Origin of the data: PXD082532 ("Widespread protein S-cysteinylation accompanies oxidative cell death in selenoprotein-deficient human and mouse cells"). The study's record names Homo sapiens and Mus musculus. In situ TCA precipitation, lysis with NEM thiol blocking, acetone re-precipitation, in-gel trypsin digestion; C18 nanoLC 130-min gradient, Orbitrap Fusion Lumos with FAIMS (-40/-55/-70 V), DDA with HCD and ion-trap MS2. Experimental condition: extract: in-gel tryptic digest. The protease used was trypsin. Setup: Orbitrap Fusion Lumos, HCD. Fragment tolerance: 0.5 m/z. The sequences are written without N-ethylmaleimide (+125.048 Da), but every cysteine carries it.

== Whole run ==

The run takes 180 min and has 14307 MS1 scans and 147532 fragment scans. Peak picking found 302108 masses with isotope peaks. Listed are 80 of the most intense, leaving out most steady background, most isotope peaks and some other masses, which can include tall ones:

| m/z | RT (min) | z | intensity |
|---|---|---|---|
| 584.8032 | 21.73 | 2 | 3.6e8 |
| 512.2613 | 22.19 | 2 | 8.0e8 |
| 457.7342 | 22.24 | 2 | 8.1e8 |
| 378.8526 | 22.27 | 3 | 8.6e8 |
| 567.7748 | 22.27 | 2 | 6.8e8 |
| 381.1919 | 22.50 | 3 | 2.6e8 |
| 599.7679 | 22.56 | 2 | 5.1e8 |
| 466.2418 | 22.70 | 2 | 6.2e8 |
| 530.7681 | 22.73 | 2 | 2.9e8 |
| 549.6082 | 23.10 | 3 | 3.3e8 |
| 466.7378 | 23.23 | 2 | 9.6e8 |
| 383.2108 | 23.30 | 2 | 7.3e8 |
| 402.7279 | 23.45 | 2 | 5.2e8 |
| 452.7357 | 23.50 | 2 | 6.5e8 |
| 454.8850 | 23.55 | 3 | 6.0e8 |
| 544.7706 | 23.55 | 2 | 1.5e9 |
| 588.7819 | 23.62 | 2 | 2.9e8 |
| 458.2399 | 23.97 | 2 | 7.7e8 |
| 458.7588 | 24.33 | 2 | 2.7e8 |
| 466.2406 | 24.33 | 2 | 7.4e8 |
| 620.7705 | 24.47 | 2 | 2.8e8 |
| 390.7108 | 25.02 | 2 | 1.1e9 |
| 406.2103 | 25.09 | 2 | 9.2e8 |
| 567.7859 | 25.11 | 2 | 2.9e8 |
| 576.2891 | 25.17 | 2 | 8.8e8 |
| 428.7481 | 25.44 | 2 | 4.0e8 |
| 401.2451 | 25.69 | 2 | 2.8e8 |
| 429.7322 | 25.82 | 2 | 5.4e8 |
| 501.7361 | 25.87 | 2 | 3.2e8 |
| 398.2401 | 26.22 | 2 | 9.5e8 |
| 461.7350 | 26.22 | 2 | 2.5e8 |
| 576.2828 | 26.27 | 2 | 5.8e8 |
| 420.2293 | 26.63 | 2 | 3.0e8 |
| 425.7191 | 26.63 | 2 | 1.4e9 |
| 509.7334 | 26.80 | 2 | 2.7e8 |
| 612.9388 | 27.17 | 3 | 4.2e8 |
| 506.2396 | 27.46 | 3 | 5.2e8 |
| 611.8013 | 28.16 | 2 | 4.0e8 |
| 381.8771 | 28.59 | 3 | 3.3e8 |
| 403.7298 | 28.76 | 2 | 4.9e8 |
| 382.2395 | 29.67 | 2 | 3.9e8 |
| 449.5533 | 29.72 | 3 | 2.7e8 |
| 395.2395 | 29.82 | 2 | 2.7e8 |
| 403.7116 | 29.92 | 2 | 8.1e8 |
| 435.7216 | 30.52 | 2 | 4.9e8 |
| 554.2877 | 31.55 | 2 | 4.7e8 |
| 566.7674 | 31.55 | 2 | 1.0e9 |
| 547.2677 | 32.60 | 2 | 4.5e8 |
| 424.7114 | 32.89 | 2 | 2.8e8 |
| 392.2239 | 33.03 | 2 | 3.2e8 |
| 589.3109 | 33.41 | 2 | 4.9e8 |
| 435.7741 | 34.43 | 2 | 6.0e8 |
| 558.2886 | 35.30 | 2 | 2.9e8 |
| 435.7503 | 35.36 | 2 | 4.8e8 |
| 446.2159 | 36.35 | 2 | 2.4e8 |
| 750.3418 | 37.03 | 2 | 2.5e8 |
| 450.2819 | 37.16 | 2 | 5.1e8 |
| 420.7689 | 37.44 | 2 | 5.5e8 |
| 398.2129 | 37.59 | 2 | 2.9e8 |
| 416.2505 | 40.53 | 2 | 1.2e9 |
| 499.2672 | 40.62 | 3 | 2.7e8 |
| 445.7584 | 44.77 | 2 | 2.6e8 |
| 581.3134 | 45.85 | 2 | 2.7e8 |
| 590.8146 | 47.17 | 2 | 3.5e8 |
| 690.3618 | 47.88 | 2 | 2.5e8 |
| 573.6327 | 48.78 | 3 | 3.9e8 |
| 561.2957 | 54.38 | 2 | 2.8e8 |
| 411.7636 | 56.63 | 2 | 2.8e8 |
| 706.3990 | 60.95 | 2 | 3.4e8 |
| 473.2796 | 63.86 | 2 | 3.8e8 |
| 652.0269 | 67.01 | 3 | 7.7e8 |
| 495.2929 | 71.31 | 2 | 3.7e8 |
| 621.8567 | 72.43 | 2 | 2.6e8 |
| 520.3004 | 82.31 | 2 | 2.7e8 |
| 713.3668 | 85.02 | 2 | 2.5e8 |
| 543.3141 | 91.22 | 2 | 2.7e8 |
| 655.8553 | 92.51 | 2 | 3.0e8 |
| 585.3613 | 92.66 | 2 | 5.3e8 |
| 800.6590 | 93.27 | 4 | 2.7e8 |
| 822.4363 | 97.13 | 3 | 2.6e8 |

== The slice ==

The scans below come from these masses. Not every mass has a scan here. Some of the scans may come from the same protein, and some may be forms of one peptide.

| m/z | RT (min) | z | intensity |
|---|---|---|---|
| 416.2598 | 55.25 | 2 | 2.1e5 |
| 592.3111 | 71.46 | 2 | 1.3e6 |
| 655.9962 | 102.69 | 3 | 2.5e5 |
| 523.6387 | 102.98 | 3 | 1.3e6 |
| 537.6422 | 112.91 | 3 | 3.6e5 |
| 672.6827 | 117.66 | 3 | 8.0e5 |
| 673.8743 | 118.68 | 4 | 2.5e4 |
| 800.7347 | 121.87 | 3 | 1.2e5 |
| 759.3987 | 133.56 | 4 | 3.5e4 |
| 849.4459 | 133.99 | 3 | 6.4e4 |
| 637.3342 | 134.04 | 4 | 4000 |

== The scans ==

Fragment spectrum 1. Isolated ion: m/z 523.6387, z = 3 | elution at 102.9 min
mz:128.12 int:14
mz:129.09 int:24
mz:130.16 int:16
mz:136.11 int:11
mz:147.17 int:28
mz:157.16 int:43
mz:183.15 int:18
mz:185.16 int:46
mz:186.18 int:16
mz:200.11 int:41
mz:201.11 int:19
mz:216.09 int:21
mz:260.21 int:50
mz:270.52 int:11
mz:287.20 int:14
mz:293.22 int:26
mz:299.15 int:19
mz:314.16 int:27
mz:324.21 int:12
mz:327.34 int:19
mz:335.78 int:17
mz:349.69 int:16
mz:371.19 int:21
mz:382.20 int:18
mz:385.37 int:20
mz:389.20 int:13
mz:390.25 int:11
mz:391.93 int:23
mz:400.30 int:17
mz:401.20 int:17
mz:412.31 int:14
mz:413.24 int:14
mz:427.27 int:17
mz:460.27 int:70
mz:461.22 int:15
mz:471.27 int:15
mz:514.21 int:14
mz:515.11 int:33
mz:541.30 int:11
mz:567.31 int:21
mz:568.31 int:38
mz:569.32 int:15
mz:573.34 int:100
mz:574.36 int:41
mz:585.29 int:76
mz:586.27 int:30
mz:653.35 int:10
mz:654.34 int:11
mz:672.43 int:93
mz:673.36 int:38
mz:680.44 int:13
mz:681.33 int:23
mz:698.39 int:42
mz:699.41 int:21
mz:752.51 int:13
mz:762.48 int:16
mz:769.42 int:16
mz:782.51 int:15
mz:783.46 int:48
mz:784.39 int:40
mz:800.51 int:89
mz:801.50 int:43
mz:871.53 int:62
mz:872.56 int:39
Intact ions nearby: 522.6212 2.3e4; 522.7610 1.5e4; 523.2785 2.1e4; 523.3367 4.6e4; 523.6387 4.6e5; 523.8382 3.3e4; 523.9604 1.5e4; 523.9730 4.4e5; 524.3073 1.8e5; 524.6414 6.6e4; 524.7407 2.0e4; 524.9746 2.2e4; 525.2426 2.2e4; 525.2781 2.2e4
Identified fragments:
147.17	y1
260.21	y2
389.20	y3
460.27	y4
573.34	y5
287.20	y5(2+)
672.43	y6
800.51	y7
401.20	y7(2+)
871.53	y8
185.16	b2
400.30	b4
471.27	b5
585.29	b6
698.39	b7
349.69	b7(2+)
769.42	b8
385.37	b8(2+)
129.09	y1-H2O
371.19	y3-H2O
382.20	b4-H2O
567.31	b6-H2O
568.31	b6-NH3
157.16	a2
461.22	y4 13C
569.32	b6-NH3 13C
574.36	y5 13C
586.27	b6 13C
673.36	y6 13C
699.41	b7 13C
801.50	y7 13C
872.56	y8 13C
Best match: LASQANIAQVLAELK [0.99]
Source protein: AP-2 complex subunit beta (AP2B1, P63010, Homo sapiens) (or a close relative)

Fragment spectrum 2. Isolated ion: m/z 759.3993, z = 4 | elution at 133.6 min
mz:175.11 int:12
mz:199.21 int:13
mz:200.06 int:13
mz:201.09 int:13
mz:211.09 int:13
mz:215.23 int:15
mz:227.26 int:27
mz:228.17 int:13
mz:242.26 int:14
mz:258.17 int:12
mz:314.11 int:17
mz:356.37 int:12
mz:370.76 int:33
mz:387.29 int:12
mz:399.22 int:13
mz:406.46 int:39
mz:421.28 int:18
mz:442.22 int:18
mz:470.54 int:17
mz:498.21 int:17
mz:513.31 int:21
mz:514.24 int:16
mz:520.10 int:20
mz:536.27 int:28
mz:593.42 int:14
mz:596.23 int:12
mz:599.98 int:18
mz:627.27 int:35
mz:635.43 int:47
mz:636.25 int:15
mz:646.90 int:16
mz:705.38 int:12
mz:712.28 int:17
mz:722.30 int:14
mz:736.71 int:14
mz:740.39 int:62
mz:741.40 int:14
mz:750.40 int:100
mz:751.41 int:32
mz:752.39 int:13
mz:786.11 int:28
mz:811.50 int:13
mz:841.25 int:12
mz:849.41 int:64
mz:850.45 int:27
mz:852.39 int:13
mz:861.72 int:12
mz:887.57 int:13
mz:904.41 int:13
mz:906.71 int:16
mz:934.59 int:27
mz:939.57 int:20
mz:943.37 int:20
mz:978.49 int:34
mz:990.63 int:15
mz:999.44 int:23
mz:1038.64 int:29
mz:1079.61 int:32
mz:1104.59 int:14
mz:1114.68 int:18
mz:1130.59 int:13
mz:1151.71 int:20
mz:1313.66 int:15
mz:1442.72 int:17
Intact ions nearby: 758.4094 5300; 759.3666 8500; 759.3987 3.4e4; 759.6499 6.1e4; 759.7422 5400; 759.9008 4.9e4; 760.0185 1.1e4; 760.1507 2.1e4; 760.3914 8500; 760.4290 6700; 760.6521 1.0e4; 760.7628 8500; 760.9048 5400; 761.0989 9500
Identified fragments:
175.11	y1
421.28	y3
536.27	y4
635.43	y5
750.40	y6
849.41	y7
978.49	y8
1079.61	y9
1313.66	y11
1442.72	y12
786.11	y13(2+)
999.44	y17(2+)
227.26	b2
314.11	b3
442.22	b4
513.31	b5
627.27	b6
740.39	b7
370.76	b7(2+)
811.50	b8
406.46	b8(2+)
939.57	b9
1038.64	b10
1151.71	b11
861.72	b16(2+)
943.37	b17(2+)
199.21	a2
636.25	y5 13C
741.40	b7 13C
751.41	y6 13C
850.45	y7 13C
Best match: [Acetyl]-LASQANIAQVLAELKEYATEVDVDFVR [0.85]; alternatively another sequence or form [0.15]
Source protein: AP-2 complex subunit beta (AP2B1, P63010, Homo sapiens) (or a close relative)

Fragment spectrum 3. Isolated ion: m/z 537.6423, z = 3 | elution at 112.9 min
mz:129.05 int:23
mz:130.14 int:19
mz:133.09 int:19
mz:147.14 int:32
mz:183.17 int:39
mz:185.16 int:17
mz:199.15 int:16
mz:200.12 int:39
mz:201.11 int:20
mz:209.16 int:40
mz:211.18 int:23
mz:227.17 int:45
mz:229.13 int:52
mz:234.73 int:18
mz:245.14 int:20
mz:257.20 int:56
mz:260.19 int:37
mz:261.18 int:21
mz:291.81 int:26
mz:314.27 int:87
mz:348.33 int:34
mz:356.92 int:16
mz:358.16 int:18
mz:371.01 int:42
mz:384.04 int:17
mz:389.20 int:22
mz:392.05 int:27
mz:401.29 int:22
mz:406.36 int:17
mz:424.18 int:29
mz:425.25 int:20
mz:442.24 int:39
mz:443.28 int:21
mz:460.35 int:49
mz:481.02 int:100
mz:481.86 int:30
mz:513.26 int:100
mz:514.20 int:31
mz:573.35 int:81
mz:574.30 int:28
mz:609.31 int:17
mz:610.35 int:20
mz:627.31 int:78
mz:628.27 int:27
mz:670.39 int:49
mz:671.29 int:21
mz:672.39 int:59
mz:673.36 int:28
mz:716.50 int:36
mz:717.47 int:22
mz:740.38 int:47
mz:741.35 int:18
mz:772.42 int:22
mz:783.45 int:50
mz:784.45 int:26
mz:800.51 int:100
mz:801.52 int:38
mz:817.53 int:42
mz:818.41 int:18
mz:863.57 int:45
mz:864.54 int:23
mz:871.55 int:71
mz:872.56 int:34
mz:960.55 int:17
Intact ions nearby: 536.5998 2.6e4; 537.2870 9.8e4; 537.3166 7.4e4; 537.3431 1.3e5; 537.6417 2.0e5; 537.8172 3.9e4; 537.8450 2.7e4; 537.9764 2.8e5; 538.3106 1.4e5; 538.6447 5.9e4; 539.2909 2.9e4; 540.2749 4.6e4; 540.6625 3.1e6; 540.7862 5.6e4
Against scan 1, the neutral mass is about 42.01 Da heavier. Shared peaks include that scan's y1, y2, y3, y4, y5, y6, y7 and y8. Moved by the same mass: that scan's b2 to 227.17, b4 to 442.24, b5 to 513.26, b6 to 627.31, b7 to 740.38.
Identified fragments:
147.14	y1
260.19	y2
389.20	y3
460.35	y4
573.35	y5
672.39	y6
800.51	y7
871.55	y8
227.17	b2
314.27	b3
442.24	b4
513.26	b5
627.31	b6
740.38	b7
371.01	b7(2+)
406.36	b8(2+)
209.16	b2-H2O
424.18	b4-H2O
609.31	b6-H2O
610.35	b6-NH3
199.15	a2
514.20	b5 13C
574.30	y5 13C
628.27	b6 13C
673.36	y6 13C
741.35	b7 13C
801.52	y7 13C
872.56	y8 13C
Best match: [Acetyl]-LASQANIAQVLAELK [0.85]; alternatively another sequence or form [0.15]
Source protein: AP-2 complex subunit beta (AP2B1, P63010, Homo sapiens) (or a close relative)

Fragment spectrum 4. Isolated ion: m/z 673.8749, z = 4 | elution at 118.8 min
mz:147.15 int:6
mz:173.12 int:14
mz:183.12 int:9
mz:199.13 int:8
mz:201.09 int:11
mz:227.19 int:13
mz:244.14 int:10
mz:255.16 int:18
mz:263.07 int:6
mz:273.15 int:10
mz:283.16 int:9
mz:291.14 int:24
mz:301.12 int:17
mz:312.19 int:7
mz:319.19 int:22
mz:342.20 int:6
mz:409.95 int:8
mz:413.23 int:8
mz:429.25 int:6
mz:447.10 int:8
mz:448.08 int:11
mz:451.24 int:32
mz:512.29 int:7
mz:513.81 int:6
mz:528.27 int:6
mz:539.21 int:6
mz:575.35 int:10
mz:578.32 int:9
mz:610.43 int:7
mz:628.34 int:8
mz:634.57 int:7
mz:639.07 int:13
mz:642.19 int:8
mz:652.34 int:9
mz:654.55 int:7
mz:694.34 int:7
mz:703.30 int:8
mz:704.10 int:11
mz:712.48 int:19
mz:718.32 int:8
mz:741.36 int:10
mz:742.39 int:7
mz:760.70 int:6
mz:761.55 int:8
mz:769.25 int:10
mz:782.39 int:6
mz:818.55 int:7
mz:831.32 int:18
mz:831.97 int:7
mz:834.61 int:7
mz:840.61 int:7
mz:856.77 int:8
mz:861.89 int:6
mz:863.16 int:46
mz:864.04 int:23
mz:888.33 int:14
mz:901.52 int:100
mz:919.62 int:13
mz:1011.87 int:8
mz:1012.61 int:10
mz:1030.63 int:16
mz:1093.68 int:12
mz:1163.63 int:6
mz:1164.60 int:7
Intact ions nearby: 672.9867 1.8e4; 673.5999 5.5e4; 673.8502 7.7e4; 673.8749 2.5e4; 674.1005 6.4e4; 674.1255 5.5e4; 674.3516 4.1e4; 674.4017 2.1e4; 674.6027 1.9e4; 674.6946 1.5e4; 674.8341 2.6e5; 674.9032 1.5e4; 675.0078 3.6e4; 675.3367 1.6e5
Identified fragments:
147.15	y1
244.14	y2
840.61	y7
634.57	y11(2+)
769.25	y14(2+)
818.55	y15(2+)
575.35	y16(3+)
201.09	b2
227.19	y2-NH3
694.34	y6-H2O
1163.63	y10-NH3
183.12	b2-H2O
312.19	b3-H2O
173.12	a2
528.27	a5
712.48	y6 or y13(2+)
Best match: ISEPEADVESVLGVSNLLQVLQKPK [0.90]
Source protein: E3 ubiquitin-protein ligase listerin (LTN1, O94822, Homo sapiens)

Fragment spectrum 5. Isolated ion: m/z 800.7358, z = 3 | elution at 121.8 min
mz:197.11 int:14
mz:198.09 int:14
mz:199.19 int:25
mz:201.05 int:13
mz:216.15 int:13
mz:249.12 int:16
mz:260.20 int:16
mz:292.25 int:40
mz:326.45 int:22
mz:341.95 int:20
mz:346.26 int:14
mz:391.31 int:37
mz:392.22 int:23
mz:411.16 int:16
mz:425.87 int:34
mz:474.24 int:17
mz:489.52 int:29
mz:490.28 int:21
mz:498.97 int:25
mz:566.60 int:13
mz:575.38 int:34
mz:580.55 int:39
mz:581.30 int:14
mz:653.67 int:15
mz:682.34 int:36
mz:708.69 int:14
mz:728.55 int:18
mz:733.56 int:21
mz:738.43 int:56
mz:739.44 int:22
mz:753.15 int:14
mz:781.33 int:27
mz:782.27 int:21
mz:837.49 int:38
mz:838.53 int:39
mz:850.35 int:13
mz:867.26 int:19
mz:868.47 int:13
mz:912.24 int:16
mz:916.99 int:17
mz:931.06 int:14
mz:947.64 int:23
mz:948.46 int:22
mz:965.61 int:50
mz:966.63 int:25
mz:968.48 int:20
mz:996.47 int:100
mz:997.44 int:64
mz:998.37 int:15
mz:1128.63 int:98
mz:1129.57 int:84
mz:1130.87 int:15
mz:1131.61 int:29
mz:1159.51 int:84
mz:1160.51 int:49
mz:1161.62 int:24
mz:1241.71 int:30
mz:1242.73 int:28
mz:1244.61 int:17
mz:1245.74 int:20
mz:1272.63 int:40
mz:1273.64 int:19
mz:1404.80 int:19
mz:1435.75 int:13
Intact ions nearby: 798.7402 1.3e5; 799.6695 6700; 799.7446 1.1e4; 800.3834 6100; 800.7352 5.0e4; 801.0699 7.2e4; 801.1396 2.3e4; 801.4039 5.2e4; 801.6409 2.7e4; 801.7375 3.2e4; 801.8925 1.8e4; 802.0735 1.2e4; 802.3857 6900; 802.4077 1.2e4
Identified fragments:
260.20	y2
575.38	y5
738.43	y6
837.49	y7
965.61	y8
1128.63	y9
1241.71	y10
1404.80	y11
682.34	b5
341.95	b5(2+)
781.33	b6
391.31	b6(2+)
996.47	b8
498.97	b8(2+)
1159.51	b9
580.55	b9(2+)
1272.63	b10
1435.75	b11
947.64	y8-H2O
850.35	b7-H2O
201.05	a1
968.48	a8
739.44	y6 13C
966.63	y8 13C
997.44	b8 13C
1129.57	y9 13C
1160.51	b9 13C
1242.73	y10 13C
1273.64	b10 13C
Best match: CRAPEVSQYIYQVYDSILK [0.99]
Source protein: AP-2 complex subunit beta (AP2B1, P63010, Homo sapiens)

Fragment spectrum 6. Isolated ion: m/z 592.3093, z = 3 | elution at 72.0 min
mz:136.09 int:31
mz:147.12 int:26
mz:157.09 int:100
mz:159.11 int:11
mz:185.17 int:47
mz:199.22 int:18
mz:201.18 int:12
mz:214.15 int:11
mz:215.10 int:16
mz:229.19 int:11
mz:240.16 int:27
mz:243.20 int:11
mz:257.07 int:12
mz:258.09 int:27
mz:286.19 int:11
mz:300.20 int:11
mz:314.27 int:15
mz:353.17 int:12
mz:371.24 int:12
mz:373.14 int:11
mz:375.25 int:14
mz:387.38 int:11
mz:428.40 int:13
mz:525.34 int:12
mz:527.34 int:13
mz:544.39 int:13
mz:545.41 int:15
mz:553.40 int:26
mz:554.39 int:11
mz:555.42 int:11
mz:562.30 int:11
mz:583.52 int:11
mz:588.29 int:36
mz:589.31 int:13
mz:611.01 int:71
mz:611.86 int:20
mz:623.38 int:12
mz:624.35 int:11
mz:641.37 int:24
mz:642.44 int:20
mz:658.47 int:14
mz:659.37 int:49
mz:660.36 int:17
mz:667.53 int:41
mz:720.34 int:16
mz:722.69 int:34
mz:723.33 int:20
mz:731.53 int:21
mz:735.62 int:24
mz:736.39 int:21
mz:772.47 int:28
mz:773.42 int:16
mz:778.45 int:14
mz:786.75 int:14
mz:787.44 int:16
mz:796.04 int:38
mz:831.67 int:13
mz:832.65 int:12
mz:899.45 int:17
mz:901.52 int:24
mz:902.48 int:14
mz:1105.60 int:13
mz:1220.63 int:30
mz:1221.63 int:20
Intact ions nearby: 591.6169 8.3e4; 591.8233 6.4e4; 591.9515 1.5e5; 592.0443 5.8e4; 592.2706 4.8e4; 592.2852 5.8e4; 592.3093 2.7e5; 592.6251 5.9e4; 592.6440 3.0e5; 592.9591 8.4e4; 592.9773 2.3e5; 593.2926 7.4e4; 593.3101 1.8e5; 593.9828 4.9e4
Identified fragments:
147.12	y1
375.25	y3
588.29	y5
659.37	y6
772.47	y7
901.52	y8
1105.60	y10
553.40	y10(2+)
1220.63	y11
611.01	y11(2+)
667.53	y12(2+)
731.53	y13(2+)
796.04	y14(2+)
185.17	b2
314.27	b3
555.42	b5
641.37	y6-H2O
658.47	y12-H2O(2+)
157.09	a2
286.19	a3
527.34	a5
589.31	y5 13C
660.36	y6 13C
773.42	y7 13C
902.48	y8 13C
1221.63	y11 13C
Best match: ALEQLN[Deamidated]GFELAGRPMK [0.90]
Source protein: RNA-binding protein 39 (RBM39, Q14498, Homo sapiens)

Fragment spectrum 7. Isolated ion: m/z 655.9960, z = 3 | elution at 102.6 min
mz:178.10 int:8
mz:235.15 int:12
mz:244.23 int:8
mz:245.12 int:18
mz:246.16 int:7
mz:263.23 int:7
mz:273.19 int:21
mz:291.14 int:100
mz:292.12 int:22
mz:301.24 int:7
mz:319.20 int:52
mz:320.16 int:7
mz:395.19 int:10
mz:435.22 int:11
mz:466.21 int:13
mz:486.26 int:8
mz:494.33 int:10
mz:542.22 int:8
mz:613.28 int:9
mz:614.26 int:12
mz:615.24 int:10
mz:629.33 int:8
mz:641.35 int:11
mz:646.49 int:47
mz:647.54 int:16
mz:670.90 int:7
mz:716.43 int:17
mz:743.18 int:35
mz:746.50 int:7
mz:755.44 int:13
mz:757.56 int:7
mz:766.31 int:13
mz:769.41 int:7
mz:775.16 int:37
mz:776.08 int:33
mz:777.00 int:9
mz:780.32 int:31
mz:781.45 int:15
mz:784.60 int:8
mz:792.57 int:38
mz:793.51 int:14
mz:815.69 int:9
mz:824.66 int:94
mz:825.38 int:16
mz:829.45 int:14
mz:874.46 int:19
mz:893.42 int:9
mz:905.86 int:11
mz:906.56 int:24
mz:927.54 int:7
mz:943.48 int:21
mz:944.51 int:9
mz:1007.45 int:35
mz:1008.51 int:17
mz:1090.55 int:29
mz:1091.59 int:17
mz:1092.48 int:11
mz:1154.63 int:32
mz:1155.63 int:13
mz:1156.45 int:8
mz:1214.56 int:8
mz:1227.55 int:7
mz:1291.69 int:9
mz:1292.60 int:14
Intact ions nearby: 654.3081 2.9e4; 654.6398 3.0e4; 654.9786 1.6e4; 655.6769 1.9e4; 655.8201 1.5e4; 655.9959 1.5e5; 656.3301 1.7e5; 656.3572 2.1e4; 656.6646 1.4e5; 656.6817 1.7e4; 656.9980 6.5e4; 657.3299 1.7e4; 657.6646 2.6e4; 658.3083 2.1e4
Identified fragments:
435.22	y3
780.32	y6
893.42	y7
1007.45	y8
1154.63	y9
1291.69	y10
646.49	y10(2+)
746.50	y12(2+)
775.16	y13(2+)
824.66	y14(2+)
905.86	y15(2+)
319.20	b2
301.24	b2-H2O
757.56	b13-H2O(2+)
291.14	a2
781.45	y6 13C
1008.51	y8 13C
1155.63	y9 13C
Best match: [Acetyl]-LYVGSLHFNITEDM[Oxidation]LR [0.85]; alternatively another sequence or form [0.15]
Source protein: RNA-binding protein 39 (RBM39, Q14498, Homo sapiens) (or a close relative)

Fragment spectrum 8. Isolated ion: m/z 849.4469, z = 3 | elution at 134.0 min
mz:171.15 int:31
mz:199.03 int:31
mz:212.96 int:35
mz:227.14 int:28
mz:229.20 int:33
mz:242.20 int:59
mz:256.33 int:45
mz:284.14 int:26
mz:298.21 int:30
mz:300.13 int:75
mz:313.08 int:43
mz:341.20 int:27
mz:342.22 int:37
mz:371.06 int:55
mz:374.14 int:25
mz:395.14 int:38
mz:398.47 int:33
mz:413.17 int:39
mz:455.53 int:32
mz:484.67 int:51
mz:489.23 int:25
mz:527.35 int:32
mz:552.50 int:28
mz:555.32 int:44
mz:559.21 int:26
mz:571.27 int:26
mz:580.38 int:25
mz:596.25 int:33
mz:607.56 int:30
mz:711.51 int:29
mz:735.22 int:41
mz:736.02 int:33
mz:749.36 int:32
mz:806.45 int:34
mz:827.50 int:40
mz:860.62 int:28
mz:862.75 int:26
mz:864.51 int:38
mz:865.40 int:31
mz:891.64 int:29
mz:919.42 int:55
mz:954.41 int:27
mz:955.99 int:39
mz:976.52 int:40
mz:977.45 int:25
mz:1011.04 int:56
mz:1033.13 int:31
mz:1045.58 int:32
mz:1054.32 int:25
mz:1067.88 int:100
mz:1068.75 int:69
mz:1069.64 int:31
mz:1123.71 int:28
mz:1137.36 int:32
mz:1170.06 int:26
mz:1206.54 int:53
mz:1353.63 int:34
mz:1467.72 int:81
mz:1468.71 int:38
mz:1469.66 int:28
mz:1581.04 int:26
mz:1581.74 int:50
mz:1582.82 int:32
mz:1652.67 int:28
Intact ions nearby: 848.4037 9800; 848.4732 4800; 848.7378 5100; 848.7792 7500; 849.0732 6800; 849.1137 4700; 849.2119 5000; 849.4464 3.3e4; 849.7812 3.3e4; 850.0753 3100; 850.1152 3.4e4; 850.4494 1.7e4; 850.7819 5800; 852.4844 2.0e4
Identified fragments:
735.22	y6
864.51	y7
489.23	y8(2+)
1467.72	y12
1581.04	y13
919.42	y16(2+)
1067.88	y19(2+)
171.15	b2
284.14	b3
596.25	b6
607.56	y16-H2O(3+)
256.33	a3
1468.71	y12 13C
Best match: GLIQALLDAAIDFDLLEDEESKK [0.90]
Source protein: Protein FAM118B (FAM118B, Q9BPY3, Homo sapiens)

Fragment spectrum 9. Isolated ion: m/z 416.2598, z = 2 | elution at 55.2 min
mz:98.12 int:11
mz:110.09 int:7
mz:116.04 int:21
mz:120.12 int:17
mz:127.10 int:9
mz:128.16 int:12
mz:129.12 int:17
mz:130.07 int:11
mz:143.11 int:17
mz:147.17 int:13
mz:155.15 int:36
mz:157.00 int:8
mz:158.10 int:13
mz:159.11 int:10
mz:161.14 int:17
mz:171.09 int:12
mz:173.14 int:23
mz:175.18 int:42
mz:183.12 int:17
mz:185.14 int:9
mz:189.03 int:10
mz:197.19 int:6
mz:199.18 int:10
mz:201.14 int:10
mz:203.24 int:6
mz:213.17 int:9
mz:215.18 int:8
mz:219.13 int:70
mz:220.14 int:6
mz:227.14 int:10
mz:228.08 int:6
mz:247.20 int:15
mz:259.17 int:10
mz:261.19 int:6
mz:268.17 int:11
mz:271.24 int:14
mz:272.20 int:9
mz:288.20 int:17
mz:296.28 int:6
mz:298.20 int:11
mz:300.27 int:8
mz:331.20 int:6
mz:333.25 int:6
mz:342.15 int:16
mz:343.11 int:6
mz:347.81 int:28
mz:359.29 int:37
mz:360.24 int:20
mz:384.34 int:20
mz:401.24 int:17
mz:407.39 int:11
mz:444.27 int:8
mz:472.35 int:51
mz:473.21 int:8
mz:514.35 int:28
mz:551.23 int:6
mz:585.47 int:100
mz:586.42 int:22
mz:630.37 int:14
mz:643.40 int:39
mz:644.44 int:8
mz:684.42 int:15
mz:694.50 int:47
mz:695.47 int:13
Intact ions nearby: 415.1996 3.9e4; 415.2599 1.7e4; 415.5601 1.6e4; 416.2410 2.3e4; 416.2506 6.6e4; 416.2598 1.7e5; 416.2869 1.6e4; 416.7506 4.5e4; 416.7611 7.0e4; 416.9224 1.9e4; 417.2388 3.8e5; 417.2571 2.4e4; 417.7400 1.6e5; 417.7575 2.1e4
Identified fragments:
175.18	y1
288.20	y2
359.29	y3
472.35	y4
585.47	y5
684.42	y6
247.20	b2
360.24	b3
158.10	y1-NH3
271.24	y2-NH3
342.15	b3-H2O
120.12	a1
219.13	a2
407.39	precursor-H2O(2+)
473.21	y4 13C
586.42	y5 13C
Best match: M[Oxidation]VLIALR [0.99]
Source protein: E3 ubiquitin-protein ligase listerin (LTN1, O94822, Homo sapiens)

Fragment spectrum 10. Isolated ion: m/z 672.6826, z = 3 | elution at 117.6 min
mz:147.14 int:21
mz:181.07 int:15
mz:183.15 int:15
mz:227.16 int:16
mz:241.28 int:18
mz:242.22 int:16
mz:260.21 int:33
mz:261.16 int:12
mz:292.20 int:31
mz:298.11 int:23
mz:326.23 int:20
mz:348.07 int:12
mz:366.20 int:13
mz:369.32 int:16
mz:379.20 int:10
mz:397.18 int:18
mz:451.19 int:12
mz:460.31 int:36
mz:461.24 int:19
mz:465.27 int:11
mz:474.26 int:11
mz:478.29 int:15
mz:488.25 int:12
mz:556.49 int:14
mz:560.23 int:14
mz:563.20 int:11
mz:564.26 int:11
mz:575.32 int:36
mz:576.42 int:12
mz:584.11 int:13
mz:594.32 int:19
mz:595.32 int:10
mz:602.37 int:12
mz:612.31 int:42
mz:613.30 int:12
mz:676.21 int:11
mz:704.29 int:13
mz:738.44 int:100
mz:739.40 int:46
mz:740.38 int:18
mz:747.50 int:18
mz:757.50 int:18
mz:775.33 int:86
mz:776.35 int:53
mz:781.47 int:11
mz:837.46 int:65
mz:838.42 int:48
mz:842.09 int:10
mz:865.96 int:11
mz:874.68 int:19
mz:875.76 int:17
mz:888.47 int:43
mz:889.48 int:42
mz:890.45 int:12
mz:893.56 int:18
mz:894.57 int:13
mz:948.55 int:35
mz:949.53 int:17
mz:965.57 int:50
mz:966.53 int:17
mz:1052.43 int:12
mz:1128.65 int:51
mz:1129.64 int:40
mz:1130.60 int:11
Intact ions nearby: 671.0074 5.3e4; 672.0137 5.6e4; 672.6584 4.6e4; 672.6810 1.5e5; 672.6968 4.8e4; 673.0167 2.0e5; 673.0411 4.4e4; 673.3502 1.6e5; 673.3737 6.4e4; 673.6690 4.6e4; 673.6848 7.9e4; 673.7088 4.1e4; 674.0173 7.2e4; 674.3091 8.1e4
Against scan 5, this peptide measures about 384.16 Da lighter. Recurring here: scan 5's y2, y5, y6, y7, y8 and y9. Shifted by that mass: scan 5's b5 to 298.11 (b3 here), b6 to 397.18 (b4 here), b8 to 612.31 (b6 here), b9 to 775.33 (b7 here), b10 to 888.47 (b8 here).
Identified fragments:
147.14	y1
260.21	y2
460.31	y4
575.32	y5
738.44	y6
837.46	y7
965.57	y8
1128.65	y9
298.11	b3
397.18	b4
612.31	b6
775.33	b7
888.47	b8
379.20	b4-H2O
594.32	b6-H2O
576.42	y5 13C
613.30	b6 13C
739.40	y6 13C
776.35	b7 13C
966.53	y8 13C
1129.64	y9 13C
Best match: APEVSQYIYQVYDSILK [0.99]
Source protein: AP-2 complex subunit beta (AP2B1, P63010, Homo sapiens)

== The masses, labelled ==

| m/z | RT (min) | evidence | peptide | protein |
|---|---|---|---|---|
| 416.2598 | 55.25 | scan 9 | M[Oxidation]VLIALR | LTN1 |
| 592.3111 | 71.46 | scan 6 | ALEQLN[Deamidated]GFELAGRPMK | RBM39 |
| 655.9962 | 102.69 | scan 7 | [Acetyl]-LYVGSLHFNITEDM[Oxidation]LR | RBM39 (or a close relative) |
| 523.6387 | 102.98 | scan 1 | LASQANIAQVLAELK | AP2B1 (or a close relative) |
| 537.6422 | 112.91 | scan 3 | [Acetyl]-LASQANIAQVLAELK | AP2B1 (or a close relative) |
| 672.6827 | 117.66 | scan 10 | APEVSQYIYQVYDSILK | AP2B1 |
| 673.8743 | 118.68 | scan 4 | ISEPEADVESVLGVSNLLQVLQKPK | LTN1 |
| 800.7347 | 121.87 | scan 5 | CRAPEVSQYIYQVYDSILK | AP2B1 |
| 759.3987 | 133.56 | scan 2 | [Acetyl]-LASQANIAQVLAELKEYATEVDVDFVR | AP2B1 (or a close relative) |
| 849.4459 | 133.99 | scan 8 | GLIQALLDAAIDFDLLEDEESKK | FAM118B |
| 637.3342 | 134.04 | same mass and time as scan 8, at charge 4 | GLIQALLDAAIDFDLLEDEESKK | FAM118B |

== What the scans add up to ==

- Scans 1, 2, 3, 5 and 10: 4 peptides of AP-2 complex subunit beta (AP2B1, P63010, Homo sapiens). These scans cover residues 345-371 and 918-936 of its 937 residues. 2 of the peptides could also come from a close relative.
- Scans 4 and 9: 2 peptides of E3 ubiquitin-protein ligase listerin (LTN1, O94822, Homo sapiens). These scans cover residues 502-526 and 1007-1013 of its 1766 residues.
- Scans 6 and 7: 2 peptides of RNA-binding protein 39 (RBM39, Q14498, Homo sapiens). These scans cover residues 252-267 and 307-322 of its 530 residues. 1 of the peptides could also come from a close relative.